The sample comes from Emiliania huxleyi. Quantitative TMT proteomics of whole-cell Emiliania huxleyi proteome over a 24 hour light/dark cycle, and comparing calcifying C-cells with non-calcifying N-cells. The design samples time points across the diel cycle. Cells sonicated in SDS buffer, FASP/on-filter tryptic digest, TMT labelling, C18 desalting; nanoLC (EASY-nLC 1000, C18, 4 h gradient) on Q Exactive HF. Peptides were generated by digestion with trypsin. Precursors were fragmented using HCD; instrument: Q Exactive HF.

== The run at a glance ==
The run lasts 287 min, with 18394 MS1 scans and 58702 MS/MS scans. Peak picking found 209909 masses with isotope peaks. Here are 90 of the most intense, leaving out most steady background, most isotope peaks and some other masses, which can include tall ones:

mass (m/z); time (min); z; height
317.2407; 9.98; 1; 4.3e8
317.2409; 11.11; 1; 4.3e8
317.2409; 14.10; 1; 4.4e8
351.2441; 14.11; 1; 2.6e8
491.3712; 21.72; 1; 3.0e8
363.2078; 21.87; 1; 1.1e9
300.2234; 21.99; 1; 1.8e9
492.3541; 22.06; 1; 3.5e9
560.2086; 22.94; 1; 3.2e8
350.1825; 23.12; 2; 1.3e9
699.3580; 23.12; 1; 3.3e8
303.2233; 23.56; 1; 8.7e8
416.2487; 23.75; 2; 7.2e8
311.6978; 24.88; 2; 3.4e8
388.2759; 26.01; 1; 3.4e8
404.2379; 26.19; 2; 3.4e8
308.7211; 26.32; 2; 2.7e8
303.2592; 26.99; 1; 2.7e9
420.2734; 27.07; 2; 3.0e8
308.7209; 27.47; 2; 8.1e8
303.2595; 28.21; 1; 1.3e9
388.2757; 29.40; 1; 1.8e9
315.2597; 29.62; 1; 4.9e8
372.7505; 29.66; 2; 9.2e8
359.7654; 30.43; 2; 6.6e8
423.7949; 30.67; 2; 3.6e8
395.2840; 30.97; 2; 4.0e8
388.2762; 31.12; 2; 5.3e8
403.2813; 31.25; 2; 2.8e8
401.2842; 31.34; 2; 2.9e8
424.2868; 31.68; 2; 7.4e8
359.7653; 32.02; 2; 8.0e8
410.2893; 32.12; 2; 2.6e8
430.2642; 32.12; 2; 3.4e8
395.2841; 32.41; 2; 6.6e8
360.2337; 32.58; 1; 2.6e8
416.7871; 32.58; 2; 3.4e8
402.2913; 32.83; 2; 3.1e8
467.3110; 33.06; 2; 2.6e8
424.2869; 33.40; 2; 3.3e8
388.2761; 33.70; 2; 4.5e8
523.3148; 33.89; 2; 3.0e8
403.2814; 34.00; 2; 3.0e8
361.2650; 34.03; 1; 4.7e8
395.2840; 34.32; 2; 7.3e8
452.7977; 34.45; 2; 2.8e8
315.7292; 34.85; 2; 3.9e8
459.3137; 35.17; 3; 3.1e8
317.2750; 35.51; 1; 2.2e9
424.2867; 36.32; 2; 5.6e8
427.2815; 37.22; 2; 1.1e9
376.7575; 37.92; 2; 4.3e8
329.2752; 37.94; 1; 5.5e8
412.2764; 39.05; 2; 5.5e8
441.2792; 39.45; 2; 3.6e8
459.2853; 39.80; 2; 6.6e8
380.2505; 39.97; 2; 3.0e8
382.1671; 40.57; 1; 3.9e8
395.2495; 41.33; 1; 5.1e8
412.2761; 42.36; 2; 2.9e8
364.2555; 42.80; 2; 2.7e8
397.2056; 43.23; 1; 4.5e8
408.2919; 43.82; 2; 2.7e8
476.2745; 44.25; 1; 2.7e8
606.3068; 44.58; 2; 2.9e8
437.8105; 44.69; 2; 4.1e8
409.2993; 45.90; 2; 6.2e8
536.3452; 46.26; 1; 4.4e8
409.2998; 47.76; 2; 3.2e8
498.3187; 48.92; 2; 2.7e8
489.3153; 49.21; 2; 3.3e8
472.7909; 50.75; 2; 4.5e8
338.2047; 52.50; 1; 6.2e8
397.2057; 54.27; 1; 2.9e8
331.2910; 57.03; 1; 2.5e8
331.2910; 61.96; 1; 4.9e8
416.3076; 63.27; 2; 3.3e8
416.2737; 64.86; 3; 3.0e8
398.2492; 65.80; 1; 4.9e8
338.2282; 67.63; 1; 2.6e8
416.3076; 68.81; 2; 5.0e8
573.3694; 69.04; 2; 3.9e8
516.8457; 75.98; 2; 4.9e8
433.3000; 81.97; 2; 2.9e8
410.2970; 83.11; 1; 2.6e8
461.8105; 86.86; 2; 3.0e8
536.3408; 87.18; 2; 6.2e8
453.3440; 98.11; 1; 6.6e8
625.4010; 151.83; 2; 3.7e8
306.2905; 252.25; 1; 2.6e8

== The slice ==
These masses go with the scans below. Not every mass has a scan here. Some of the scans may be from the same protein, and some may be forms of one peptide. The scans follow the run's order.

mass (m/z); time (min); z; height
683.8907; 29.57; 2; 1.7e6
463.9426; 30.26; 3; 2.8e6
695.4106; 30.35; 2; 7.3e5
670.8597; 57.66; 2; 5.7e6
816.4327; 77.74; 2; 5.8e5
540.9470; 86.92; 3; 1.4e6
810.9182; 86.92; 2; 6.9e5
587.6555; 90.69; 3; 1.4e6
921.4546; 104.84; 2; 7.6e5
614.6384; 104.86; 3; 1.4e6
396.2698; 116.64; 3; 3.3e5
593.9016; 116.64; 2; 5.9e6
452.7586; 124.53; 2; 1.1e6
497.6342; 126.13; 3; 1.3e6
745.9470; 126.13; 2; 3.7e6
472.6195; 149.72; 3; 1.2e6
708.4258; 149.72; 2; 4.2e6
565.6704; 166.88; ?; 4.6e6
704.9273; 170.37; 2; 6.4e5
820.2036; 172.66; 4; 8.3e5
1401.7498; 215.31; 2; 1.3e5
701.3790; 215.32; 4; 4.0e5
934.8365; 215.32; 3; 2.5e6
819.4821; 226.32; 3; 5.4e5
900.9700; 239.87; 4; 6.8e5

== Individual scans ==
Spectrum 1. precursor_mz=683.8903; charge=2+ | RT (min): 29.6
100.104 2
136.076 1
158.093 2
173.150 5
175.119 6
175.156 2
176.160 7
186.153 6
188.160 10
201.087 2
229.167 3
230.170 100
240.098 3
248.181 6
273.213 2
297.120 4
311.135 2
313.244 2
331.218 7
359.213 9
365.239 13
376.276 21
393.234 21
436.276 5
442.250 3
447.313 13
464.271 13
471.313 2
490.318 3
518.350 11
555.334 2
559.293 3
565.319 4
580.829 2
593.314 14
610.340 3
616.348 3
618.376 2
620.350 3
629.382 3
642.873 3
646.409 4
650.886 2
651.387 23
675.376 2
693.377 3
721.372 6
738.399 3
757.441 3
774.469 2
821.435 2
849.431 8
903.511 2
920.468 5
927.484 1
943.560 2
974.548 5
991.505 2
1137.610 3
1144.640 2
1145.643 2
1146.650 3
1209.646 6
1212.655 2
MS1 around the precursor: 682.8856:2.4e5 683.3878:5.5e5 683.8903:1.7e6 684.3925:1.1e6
Candidate sequences:
1. (tmt)-YAEQQAAK(tmt) [99%]
Ion assignments: 376.28: y1+; 447.31: y2+; 518.35: y3+; 646.41: y4+; 774.47: y5+; 903.51: y6+; 974.55: y7+; 393.23: b1+; 464.27: b2+; 593.31: b3+; 721.37: b4+; 849.43: b5+; 920.47: b6+; 991.51: b7+; 629.38: y4-NH3+; 757.44: y5-NH3+; 365.24: a1+; 436.28: a2+; 565.32: a3+; 693.38: a4+; 821.44: a5+; 675.38: p-NH3++; 136.08: immonium Y; 230.17: intact tag

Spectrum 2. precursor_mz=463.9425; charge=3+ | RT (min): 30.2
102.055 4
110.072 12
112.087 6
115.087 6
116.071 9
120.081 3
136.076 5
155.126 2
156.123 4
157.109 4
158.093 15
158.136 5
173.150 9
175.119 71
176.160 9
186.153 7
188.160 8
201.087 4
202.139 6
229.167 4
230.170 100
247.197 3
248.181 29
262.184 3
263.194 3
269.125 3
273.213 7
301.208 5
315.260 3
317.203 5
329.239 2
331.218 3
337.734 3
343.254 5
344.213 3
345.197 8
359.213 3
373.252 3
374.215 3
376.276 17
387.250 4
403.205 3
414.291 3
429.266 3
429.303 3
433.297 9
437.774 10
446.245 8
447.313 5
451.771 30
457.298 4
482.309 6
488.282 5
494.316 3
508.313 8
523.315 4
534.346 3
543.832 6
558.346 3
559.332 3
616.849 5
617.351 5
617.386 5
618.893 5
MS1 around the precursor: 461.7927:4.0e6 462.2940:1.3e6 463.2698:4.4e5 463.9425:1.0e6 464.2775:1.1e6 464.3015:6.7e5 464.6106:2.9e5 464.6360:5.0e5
Candidate sequences:
1. (tmt)-DK(tmt)AEIAER [98%]
Ion assignments: 175.12: y1+; 488.28: y4+; 523.32: y7++; 345.20: b1+; 387.25: b3++; 451.77: b4++; 508.31: b5++; 543.83: b6++; 157.11: y1-H2O+; 158.09: y1-NH3+; 317.20: a1+; 558.35: int K(tmt)AE; 102.06: immonium E; 112.09: immonium R-NH3; 230.17: intact tag

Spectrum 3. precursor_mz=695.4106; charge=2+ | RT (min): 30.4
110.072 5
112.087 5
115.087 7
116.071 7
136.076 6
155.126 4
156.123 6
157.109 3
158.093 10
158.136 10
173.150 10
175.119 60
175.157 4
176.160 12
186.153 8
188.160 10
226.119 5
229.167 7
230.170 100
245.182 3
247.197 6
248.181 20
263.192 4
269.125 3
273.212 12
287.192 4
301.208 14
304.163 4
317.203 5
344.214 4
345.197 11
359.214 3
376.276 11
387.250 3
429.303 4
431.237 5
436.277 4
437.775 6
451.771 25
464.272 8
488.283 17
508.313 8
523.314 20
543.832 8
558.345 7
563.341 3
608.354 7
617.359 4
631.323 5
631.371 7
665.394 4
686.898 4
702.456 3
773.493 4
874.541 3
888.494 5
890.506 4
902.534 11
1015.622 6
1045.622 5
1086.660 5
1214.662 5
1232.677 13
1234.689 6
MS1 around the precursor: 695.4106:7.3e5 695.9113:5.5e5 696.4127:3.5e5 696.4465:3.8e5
The same neutral mass as scan 2, at another charge and at about the same time. Shared peaks include scan 2's b1+, b4++, b5++, b6++, y1+, y4+ and y7++.
Candidate sequences:
1. (tmt)-DK(tmt)AEIAER [99%]
Ion assignments: 175.12: y1+; 304.16: y2+; 488.28: y4+; 1045.62: y7+; 523.31: y7++; 345.20: b1+; 702.46: b2+; 773.49: b3+; 902.53: b4+; 451.77: b4++; 1015.62: b5+; 508.31: b5++; 1086.66: b6+; 543.83: b6++; 608.35: b7++; 157.11: y1-H2O+; 158.09: y1-NH3+; 317.20: a1+; 874.54: a4+; 686.90: p-NH3++; 558.35: int K(tmt)AE; 112.09: immonium R-NH3; 230.17: intact tag

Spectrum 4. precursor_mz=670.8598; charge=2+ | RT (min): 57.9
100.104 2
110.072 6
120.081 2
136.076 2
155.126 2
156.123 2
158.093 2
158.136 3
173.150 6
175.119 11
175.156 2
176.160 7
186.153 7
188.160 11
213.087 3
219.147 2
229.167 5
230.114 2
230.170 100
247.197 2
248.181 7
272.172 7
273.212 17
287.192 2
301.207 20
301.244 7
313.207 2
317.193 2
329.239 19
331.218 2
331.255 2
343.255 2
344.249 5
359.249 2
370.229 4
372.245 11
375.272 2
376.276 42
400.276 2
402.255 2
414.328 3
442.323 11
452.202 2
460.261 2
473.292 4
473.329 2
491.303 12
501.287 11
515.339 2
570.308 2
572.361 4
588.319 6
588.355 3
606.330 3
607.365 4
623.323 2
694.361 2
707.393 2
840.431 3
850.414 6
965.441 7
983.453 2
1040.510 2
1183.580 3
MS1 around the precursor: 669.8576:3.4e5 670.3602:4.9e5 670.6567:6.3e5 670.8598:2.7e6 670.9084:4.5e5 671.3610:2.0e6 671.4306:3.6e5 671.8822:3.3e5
Candidate sequences:
1. (tmt)-AAESFDDK(tmt) [99%]
Ion assignments: 376.28: y1+; 491.30: y2+; 606.33: y3+; 840.43: y5+; 1040.51: y7+; 301.21: b1+; 372.25: b2+; 501.29: b3+; 588.32: b4+; 850.41: b6+; 965.44: b7+; 359.25: y1-NH3+; 570.31: b4-H2O+; 273.21: a1+; 344.25: a2+; 473.29: a3+; 120.08: immonium F; 230.17: intact tag

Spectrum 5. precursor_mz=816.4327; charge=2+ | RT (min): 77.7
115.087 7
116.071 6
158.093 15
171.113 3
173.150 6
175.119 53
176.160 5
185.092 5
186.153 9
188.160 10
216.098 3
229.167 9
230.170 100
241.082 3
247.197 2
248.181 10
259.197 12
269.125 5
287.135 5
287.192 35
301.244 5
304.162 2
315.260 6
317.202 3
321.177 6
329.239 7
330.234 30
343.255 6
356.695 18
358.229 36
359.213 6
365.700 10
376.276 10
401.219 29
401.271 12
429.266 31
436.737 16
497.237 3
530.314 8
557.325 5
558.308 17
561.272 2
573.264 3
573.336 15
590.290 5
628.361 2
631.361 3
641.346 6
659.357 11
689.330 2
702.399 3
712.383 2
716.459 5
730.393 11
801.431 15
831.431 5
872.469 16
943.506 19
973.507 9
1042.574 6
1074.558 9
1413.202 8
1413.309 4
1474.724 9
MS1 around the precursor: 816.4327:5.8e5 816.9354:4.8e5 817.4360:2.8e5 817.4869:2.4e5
Candidate sequences:
1. (tmt)-GAAETAAAAVASQER [99%]
Ion assignments: 175.12: y1+; 304.16: y2+; 590.29: y5+; 831.43: y8+; 973.51: y10+; 1074.56: y11+; 287.19: b1+; 358.23: b2+; 429.27: b3+; 558.31: b4+; 659.36: b5+; 730.39: b6+; 801.43: b7+; 872.47: b8+; 943.51: b9+; 1042.57: b10+; 158.09: y1-NH3+; 287.14: y2-NH3+; 573.26: y5-NH3+; 641.35: b5-H2O+; 712.38: b6-H2O+; 259.20: a1+; 330.23: a2+; 401.27: a3+; 530.31: a4+; 631.36: a5+; 702.40: a6+; 171.11: int AV; 216.10: int SQ; 230.17: intact tag

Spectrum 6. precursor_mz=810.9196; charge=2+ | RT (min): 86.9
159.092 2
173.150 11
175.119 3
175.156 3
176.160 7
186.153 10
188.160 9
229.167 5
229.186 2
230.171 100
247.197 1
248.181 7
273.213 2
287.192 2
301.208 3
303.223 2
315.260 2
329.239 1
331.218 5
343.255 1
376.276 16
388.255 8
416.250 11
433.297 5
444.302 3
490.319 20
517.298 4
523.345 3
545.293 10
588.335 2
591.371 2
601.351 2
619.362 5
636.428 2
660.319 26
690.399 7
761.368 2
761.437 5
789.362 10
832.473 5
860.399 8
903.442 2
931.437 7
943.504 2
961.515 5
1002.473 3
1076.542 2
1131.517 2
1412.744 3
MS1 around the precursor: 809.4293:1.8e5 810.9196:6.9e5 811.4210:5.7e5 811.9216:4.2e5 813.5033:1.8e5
Candidate sequences:
1. (tmt)-WEDEAAAEGGK(tmt) [99%]
Ion assignments: 376.28: y1+; 433.30: y2+; 490.32: y3+; 619.36: y4+; 690.40: y5+; 761.44: y6+; 832.47: y7+; 961.52: y8+; 1076.54: y9+; 416.25: b1+; 545.29: b2+; 660.32: b3+; 789.36: b4+; 860.40: b5+; 931.44: b6+; 1002.47: b7+; 1131.52: b8+; 601.35: y4-H2O+; 943.50: y8-H2O+; 388.26: a1+; 517.30: a2+; 761.37: a4+; 903.44: a6+; 159.09: immonium W; 230.17: intact tag

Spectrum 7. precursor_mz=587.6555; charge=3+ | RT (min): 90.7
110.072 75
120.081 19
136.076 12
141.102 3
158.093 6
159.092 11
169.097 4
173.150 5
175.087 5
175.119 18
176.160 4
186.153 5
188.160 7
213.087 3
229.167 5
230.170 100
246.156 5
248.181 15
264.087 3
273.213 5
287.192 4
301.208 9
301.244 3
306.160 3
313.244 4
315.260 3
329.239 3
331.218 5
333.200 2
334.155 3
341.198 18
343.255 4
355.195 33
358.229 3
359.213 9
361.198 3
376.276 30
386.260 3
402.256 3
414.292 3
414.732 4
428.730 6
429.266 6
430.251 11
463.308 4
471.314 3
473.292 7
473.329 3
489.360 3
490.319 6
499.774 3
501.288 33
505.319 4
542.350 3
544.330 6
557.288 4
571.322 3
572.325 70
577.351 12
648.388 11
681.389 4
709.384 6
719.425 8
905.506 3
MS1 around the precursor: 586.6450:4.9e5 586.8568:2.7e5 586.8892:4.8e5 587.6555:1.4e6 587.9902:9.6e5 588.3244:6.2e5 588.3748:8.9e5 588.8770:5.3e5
Candidate sequences:
1. (tmt)-EAAAHFWAASNK(tmt) [99%]
Ion assignments: 376.28: y1+; 490.32: y2+; 577.35: y3+; 648.39: y4+; 719.43: y5+; 905.51: y6+; 359.21: b1+; 430.25: b2+; 501.29: b3+; 572.33: b4+; 709.38: b5+; 355.20: b5++; 428.73: b6++; 557.29: b8++; 331.22: a1+; 402.26: a2+; 473.29: a3+; 544.33: a4+; 681.39: a5+; 306.16: int FW-CO; 334.16: int FW; 110.07: immonium H; 120.08: immonium F; 159.09: immonium W; 230.17: intact tag

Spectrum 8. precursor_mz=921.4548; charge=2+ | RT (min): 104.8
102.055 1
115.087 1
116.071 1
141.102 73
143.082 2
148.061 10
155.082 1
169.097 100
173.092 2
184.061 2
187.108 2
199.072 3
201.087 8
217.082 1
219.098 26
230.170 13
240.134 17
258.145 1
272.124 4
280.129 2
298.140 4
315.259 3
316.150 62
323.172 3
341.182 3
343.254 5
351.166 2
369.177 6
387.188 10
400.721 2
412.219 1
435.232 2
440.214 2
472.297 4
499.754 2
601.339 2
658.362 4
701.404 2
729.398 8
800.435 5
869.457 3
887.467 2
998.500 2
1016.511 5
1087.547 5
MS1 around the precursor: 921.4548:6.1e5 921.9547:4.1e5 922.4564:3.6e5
Candidate sequences:
1. (tmt)-IEEGAASEAPAAEAPAE [99%]
Ion assignments: 148.06: y1+; 219.10: y2+; 316.15: y3+; 387.19: y4+; 343.25: b1+; 472.30: b2+; 601.34: b3+; 658.36: b4+; 729.40: b5+; 800.44: b6+; 887.47: b7+; 1016.51: b8+; 1087.55: b9+; 201.09: y2-H2O+; 298.14: y3-H2O+; 369.18: y4-H2O+; 869.46: b7-H2O+; 998.50: b8-H2O+; 315.26: a1+; 701.40: a5+; 115.09: int AA-CO; 141.10: int AP-CO; 143.08: int AA; 169.10: int AP; 199.07: int SE-H2O; 217.08: int SE; 240.13: int APA; 272.12: int AAE; 440.21: int PAAEA; 102.06: immonium E; 230.17: intact tag

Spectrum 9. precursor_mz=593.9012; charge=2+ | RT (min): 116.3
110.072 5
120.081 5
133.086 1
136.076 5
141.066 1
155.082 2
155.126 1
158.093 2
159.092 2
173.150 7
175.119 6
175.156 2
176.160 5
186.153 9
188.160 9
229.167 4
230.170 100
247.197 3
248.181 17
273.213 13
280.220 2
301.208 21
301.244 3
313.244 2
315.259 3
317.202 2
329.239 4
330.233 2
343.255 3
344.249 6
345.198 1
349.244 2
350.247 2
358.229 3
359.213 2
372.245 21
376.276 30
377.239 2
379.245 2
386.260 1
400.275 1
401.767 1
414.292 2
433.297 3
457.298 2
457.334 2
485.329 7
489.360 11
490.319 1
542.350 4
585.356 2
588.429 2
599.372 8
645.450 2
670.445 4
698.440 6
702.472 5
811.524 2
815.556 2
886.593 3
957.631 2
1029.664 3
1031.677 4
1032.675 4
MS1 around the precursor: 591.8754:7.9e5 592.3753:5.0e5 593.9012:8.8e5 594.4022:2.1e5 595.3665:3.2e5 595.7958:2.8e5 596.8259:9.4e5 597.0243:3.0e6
Candidate sequences:
1. (tmt)-AALGGVLK(tmt) [99%]
Ion assignments: 376.28: y1+; 489.36: y2+; 588.43: y3+; 645.45: y4+; 702.47: y5+; 815.56: y6+; 886.59: y7+; 301.21: b1+; 372.25: b2+; 485.33: b3+; 542.35: b4+; 599.37: b5+; 698.44: b6+; 811.52: b7+; 273.21: a1+; 344.25: a2+; 457.33: a3+; 670.45: a6+; 230.17: intact tag

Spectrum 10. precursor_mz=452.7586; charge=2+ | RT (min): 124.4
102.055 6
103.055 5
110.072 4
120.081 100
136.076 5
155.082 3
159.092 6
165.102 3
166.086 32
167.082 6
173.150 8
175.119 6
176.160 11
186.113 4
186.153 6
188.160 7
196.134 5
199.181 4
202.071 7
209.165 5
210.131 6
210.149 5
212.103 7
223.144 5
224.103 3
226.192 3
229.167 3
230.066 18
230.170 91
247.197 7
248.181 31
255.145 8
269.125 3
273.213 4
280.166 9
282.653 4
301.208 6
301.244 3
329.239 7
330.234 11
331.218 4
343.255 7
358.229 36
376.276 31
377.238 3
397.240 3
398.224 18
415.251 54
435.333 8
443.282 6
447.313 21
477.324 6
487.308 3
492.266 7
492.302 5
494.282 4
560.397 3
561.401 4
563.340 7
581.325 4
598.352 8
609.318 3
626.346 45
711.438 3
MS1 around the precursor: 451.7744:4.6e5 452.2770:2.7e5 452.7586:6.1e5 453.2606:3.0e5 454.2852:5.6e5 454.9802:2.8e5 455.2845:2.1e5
Candidate sequences: unidentified

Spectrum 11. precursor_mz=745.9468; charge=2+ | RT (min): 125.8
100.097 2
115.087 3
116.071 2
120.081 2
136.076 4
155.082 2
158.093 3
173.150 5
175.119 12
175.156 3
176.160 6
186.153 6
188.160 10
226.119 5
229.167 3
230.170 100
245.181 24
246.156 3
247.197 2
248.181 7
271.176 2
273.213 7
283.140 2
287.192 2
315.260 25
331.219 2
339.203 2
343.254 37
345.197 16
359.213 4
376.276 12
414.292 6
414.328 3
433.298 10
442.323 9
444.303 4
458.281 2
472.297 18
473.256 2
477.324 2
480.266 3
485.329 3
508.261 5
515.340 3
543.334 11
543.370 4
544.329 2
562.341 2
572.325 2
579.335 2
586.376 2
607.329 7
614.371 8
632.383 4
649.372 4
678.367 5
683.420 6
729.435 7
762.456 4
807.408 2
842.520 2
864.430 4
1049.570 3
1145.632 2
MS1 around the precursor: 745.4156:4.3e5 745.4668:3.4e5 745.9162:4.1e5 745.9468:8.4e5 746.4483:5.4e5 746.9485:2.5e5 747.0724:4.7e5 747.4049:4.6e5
Candidate sequences:
1. (tmt)-LVTADLSEGK(tmt) [99%]
Ion assignments: 376.28: y1+; 433.30: y2+; 562.34: y3+; 649.37: y4+; 762.46: y5+; 1049.57: y8+; 343.25: b1+; 442.32: b2+; 543.37: b3+; 729.44: b5+; 842.52: b6+; 544.33: y3-H2O+; 315.26: a1+; 414.33: a2+; 230.17: intact tag

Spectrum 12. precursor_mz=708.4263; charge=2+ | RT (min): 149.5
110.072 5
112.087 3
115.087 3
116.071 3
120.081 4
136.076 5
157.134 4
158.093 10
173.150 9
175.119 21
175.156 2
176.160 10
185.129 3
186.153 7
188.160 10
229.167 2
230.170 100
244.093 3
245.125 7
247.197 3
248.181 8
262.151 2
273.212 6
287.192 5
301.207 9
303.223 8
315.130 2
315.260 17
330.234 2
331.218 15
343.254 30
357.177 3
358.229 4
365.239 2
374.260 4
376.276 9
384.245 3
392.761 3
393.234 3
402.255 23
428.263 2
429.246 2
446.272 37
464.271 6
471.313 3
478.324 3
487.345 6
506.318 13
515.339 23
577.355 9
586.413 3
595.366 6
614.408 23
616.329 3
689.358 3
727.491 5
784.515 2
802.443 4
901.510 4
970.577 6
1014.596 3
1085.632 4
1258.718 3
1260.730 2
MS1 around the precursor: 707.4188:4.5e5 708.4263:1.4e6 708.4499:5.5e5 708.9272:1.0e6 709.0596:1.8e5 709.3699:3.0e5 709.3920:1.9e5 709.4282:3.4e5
Candidate sequences:
1. (tmt)-TALVIGADALSR [99%]
Ion assignments: 175.12: y1+; 262.15: y2+; 446.27: y4+; 689.36: y7+; 802.44: y8+; 901.51: y9+; 1014.60: y10+; 1085.63: y11+; 331.22: b1+; 402.26: b2+; 515.34: b3+; 614.41: b4+; 727.49: b5+; 784.52: b6+; 970.58: b8+; 158.09: y1-NH3+; 245.13: y2-NH3+; 428.26: y4-H2O+; 429.25: y4-NH3+; 384.25: b2-H2O+; 303.22: a1+; 374.26: a2+; 487.35: a3+; 586.41: a4+; 244.09: int GAD; 315.13: int GADA; 357.18: int IGAD; 112.09: immonium R-NH3; 230.17: intact tag

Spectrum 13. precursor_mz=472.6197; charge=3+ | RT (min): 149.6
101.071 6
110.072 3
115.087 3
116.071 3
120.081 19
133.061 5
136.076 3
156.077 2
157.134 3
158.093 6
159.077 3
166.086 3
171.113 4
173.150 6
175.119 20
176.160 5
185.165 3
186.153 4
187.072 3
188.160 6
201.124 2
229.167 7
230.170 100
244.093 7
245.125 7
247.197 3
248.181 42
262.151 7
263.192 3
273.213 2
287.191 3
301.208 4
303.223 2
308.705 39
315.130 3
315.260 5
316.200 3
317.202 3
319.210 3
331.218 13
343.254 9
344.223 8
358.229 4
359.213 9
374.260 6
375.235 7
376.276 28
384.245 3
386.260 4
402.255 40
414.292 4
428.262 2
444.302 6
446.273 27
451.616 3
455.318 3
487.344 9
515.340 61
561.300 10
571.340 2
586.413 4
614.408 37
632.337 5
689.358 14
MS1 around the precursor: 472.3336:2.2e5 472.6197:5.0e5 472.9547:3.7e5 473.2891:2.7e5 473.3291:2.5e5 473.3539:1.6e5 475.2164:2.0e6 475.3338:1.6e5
The same neutral mass as scan 12, in a different charge state and at about the same time. Shared peaks include that scan's b1+, b2+, b3+, b4+, y1+, y2+, y4+ and y7+.
Candidate sequences:
1. (tmt)-TALVIGADALSR [99%]
Ion assignments: 175.12: y1+; 262.15: y2+; 375.24: y3+; 446.27: y4+; 561.30: y5+; 632.34: y6+; 689.36: y7+; 331.22: b1+; 402.26: b2+; 515.34: b3+; 614.41: b4+; 158.09: y1-NH3+; 245.13: y2-NH3+; 428.26: y4-H2O+; 384.25: b2-H2O+; 303.22: a1+; 374.26: a2+; 487.34: a3+; 586.41: a4+; 159.08: int AD-CO; 171.11: int IG; 187.07: int AD; 201.12: int LS; 244.09: int GAD; 315.13: int GADA; 230.17: intact tag

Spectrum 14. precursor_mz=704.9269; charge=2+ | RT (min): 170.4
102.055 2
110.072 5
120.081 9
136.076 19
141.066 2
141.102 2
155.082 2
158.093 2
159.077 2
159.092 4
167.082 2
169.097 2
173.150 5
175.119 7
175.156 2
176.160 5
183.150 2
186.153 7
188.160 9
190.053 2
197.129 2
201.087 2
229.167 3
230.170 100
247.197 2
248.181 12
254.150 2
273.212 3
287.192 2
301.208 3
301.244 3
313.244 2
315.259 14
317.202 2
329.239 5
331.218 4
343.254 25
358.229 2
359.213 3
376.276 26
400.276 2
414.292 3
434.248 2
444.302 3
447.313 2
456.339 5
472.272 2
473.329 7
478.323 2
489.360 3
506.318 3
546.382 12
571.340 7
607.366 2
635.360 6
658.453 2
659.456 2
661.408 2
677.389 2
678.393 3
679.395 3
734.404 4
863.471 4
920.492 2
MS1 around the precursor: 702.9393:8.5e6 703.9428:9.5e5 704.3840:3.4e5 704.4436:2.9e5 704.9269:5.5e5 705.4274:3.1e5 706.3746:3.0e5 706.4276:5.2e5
Candidate sequences:
1. (tmt)-LYELDGLK(tmt) [99%]
Ion assignments: 376.28: y1+; 489.36: y2+; 546.38: y3+; 661.41: y4+; 343.25: b1+; 506.32: b2+; 635.36: b3+; 863.47: b5+; 920.49: b6+; 315.26: a1+; 478.32: a2+; 607.37: a3+; 102.06: immonium E; 136.08: immonium Y; 230.17: intact tag

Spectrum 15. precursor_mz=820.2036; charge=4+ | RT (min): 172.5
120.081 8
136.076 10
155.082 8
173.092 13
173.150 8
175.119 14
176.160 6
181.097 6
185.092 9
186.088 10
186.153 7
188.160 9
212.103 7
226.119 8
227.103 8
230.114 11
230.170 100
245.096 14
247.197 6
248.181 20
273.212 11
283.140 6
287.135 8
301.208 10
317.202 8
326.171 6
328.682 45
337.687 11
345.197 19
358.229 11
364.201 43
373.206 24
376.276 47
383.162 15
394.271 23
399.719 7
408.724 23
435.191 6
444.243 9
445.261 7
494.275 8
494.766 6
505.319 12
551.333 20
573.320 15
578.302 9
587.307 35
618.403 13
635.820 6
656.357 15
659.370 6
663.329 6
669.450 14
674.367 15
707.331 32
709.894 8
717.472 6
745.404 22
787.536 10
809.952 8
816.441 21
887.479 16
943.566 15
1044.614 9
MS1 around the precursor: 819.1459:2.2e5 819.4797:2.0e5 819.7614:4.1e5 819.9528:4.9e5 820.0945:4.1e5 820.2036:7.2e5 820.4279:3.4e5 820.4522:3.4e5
Candidate sequences:
1. (tmt)-AGSQTAAATQGVATTLSLTTDAQDAAIK(tmt)R at M+1 [99%]
Ion assignments: 175.12: y1+; 787.54: y5+; 394.27: y5++; 551.33: y8++; 659.37: y10++; 709.89: y11++; 809.95: y13++; 301.21: b1+; 358.23: b2+; 445.26: b3+; 573.32: b4+; 674.37: b5+; 745.40: b6+; 816.44: b7+; 887.48: b8+; 656.36: b5-H2O+; 273.21: a1+; 287.14: int TQG; 373.21: int VATT; 230.17: intact tag

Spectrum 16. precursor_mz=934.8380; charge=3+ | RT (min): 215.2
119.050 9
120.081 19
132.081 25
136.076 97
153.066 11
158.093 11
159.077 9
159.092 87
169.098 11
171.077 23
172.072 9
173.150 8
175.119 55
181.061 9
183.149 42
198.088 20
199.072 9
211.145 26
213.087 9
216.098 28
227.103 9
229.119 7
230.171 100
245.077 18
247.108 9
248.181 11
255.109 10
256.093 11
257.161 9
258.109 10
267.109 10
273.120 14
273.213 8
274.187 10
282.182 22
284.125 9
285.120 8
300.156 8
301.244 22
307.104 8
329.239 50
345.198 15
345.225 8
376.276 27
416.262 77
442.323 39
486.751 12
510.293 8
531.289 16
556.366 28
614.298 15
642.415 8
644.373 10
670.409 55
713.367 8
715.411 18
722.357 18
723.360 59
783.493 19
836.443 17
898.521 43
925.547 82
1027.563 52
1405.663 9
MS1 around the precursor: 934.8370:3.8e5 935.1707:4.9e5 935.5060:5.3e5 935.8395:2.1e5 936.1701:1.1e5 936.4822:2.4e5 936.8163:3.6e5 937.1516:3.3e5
Candidate sequences:
1. (tmt)-VINNLDEYGNTSAGSIPLALDAAVR [99%]
Ion assignments: 175.12: y1+; 274.19: y2+; 345.23: y3+; 416.26: y4+; 531.29: y5+; 644.37: y6+; 715.41: y7+; 925.55: y9+; 329.24: b1+; 442.32: b2+; 556.37: b3+; 670.41: b4+; 783.49: b5+; 898.52: b6+; 1027.56: b7+; 158.09: y1-NH3+; 257.16: y2-NH3+; 301.24: a1+; 642.42: a4+; 159.08: int SA; 172.07: int GN; 183.15: int IP-CO; 198.09: int NT-H2O; 211.15: int IP; 216.10: int NT; 229.12: int LD; 245.08: int DE; 255.11: int GNT-H2O; 258.11: int DAA; 273.12: int GNT; 282.18: int PLA; 300.16: int ALD; 510.29: int PLALD; 136.08: immonium Y; 230.17: intact tag

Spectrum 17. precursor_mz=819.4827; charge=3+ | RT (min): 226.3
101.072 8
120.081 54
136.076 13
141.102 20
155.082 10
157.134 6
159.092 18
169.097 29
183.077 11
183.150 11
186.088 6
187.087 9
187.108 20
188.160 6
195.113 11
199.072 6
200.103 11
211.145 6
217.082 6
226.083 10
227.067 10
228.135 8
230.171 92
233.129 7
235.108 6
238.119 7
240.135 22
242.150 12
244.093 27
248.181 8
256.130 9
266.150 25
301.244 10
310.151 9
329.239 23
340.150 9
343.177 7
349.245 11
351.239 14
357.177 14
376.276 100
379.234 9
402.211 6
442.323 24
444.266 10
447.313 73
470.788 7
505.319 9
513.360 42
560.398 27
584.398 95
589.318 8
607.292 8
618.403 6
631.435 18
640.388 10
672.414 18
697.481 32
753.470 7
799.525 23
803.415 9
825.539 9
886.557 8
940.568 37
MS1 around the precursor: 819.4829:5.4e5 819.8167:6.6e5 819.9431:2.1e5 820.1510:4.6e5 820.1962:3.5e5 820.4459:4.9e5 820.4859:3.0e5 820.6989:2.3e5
Candidate sequences:
1. (tmt)-VLAALQDVQAQGFSPAALAK(tmt) [99%]
Ion assignments: 376.28: y1+; 447.31: y2+; 560.40: y3+; 631.44: y4+; 799.53: y6+; 886.56: y7+; 329.24: b1+; 442.32: b2+; 513.36: b3+; 584.40: b4+; 697.48: b5+; 825.54: b6+; 940.57: b7+; 301.24: a1+; 141.10: int PA-CO; 169.10: int PA; 186.09: int QG; 200.10: int QA; 228.14: int VQ; 235.11: int FS; 238.12: int SPA-H2O; 240.14: int PAA; 242.15: int LQ; 244.09: int QD; 256.13: int SPA; 357.18: int LQD; 101.07: immonium Q; 120.08: immonium F; 230.17: intact tag

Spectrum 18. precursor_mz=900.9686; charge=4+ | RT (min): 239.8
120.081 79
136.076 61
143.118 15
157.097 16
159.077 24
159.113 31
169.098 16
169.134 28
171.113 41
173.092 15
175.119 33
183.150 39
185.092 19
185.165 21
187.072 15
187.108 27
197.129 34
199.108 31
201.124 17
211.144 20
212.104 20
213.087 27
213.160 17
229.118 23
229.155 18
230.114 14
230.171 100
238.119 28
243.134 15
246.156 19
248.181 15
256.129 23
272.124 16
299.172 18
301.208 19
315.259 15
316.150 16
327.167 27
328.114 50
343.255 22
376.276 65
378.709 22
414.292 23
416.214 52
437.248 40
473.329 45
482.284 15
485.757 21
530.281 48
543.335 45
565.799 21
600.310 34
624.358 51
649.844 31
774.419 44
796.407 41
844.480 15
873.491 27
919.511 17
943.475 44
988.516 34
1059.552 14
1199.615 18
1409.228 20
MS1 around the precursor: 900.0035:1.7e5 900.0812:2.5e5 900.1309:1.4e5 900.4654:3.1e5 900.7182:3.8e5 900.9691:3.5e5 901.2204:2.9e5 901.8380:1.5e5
Candidate sequences:
1. (tmt)-ALESSGVDAASVELVVLATSSPDDLFGDAAHVAR at M+2 [90%]
Ion assignments: 175.12: y1+; 246.16: y2+; 482.28: y4+; 624.36: y6+; 796.41: y8+; 943.48: y9+; 301.21: b1+; 414.29: b2+; 543.34: b3+; 774.42: b6+; 873.49: b7+; 988.52: b8+; 1059.55: b9+; 1199.62: b11-H2O+; 212.10: int AAS-H2O; 230.11: int AAS; 272.12: int GVD; 316.15: int SVE; 328.11: int PDD; 120.08: immonium F; 230.17: intact tag

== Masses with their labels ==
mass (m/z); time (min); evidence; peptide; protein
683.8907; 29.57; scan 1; (tmt)-YAEQQAAK(tmt); Uncharacterized protein (R1CEI4)
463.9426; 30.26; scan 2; (tmt)-DK(tmt)AEIAER; Uncharacterized protein (R1CEI4)
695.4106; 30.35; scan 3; (tmt)-DK(tmt)AEIAER; Uncharacterized protein (R1CEI4)
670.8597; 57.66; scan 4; (tmt)-AAESFDDK(tmt); Uncharacterized protein (R1CEI4)
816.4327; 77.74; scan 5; (tmt)-GAAETAAAAVASQER; Uncharacterized protein (R1CEI4)
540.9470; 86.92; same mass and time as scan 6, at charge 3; (tmt)-WEDEAAAEGGK(tmt); Uncharacterized protein (R1DUT1)
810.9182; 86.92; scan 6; (tmt)-WEDEAAAEGGK(tmt); Uncharacterized protein (R1DUT1)
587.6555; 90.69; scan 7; (tmt)-EAAAHFWAASNK(tmt); Uncharacterized protein (R1CEI4)
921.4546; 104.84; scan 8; (tmt)-IEEGAASEAPAAEAPAE; Uncharacterized protein (R1CEI4)
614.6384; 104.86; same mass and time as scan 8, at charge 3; (tmt)-IEEGAASEAPAAEAPAE; Uncharacterized protein (R1CEI4)
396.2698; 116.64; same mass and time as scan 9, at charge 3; (tmt)-AALGGVLK(tmt); Uncharacterized protein (R1DUT1)
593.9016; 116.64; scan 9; (tmt)-AALGGVLK(tmt); Uncharacterized protein (R1DUT1)
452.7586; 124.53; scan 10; unlabelled; -
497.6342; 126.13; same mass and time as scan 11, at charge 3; (tmt)-LVTADLSEGK(tmt); Uncharacterized protein (R1CEI4)
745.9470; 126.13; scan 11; (tmt)-LVTADLSEGK(tmt); Uncharacterized protein (R1CEI4)
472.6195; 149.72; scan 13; (tmt)-TALVIGADALSR; beta-ketoacyl-[acyl-carrier-protein] synthase III (A0A6V2YE15)
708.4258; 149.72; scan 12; (tmt)-TALVIGADALSR; beta-ketoacyl-[acyl-carrier-protein] synthase III (A0A6V2YE15)
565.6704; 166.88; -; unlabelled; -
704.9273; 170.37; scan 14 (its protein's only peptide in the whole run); (tmt)-LYELDGLK(tmt); Ubiquitin carboxyl-terminal hydrolase (R1BH47) (rests on one peptide)
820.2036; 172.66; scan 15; (tmt)-AGSQTAAATQGVATTLSLTTDAQDAAIK(tmt)R at M+1; Uncharacterized protein (R1CEI4)
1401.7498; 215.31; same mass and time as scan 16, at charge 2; (tmt)-VINNLDEYGNTSAGSIPLALDAAVR; beta-ketoacyl-[acyl-carrier-protein] synthase III (A0A6V2YE15)
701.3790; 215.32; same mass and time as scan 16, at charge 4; (tmt)-VINNLDEYGNTSAGSIPLALDAAVR; beta-ketoacyl-[acyl-carrier-protein] synthase III (A0A6V2YE15)
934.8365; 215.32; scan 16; (tmt)-VINNLDEYGNTSAGSIPLALDAAVR; beta-ketoacyl-[acyl-carrier-protein] synthase III (A0A6V2YE15)
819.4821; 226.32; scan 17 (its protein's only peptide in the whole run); (tmt)-VLAALQDVQAQGFSPAALAK(tmt); STI1 domain-containing protein (R1EU39) (rests on one peptide)
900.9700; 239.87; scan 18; (tmt)-ALESSGVDAASVELVVLATSSPDDLFGDAAHVAR at M+2; beta-ketoacyl-[acyl-carrier-protein] synthase III (A0A6V2YE15)

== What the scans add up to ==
- Scans 1, 2, 3, 4, 5, 7, 8, 11 and 15: 8 peptides of Uncharacterized protein (EMIHUDRAFT_444583, R1CEI4). These scans cover residues 22-36, 48-57, 60-71, 132-160, 204-211, 214-221, 264-280 and 361-368 of its 439 residues.
- Scans 6 and 9: 2 peptides of Uncharacterized protein (EMIHUDRAFT_448086, R1DUT1). These scans cover residues 161-179 of its 342 residues.
- Scans 12, 13, 16 and 18: 3 peptides of beta-ketoacyl-[acyl-carrier-protein] synthase III (EHUX00137_LOCUS45113, A0A6V2YE15). These scans cover residues 105-138, 175-186 and 320-344 of its 373 residues.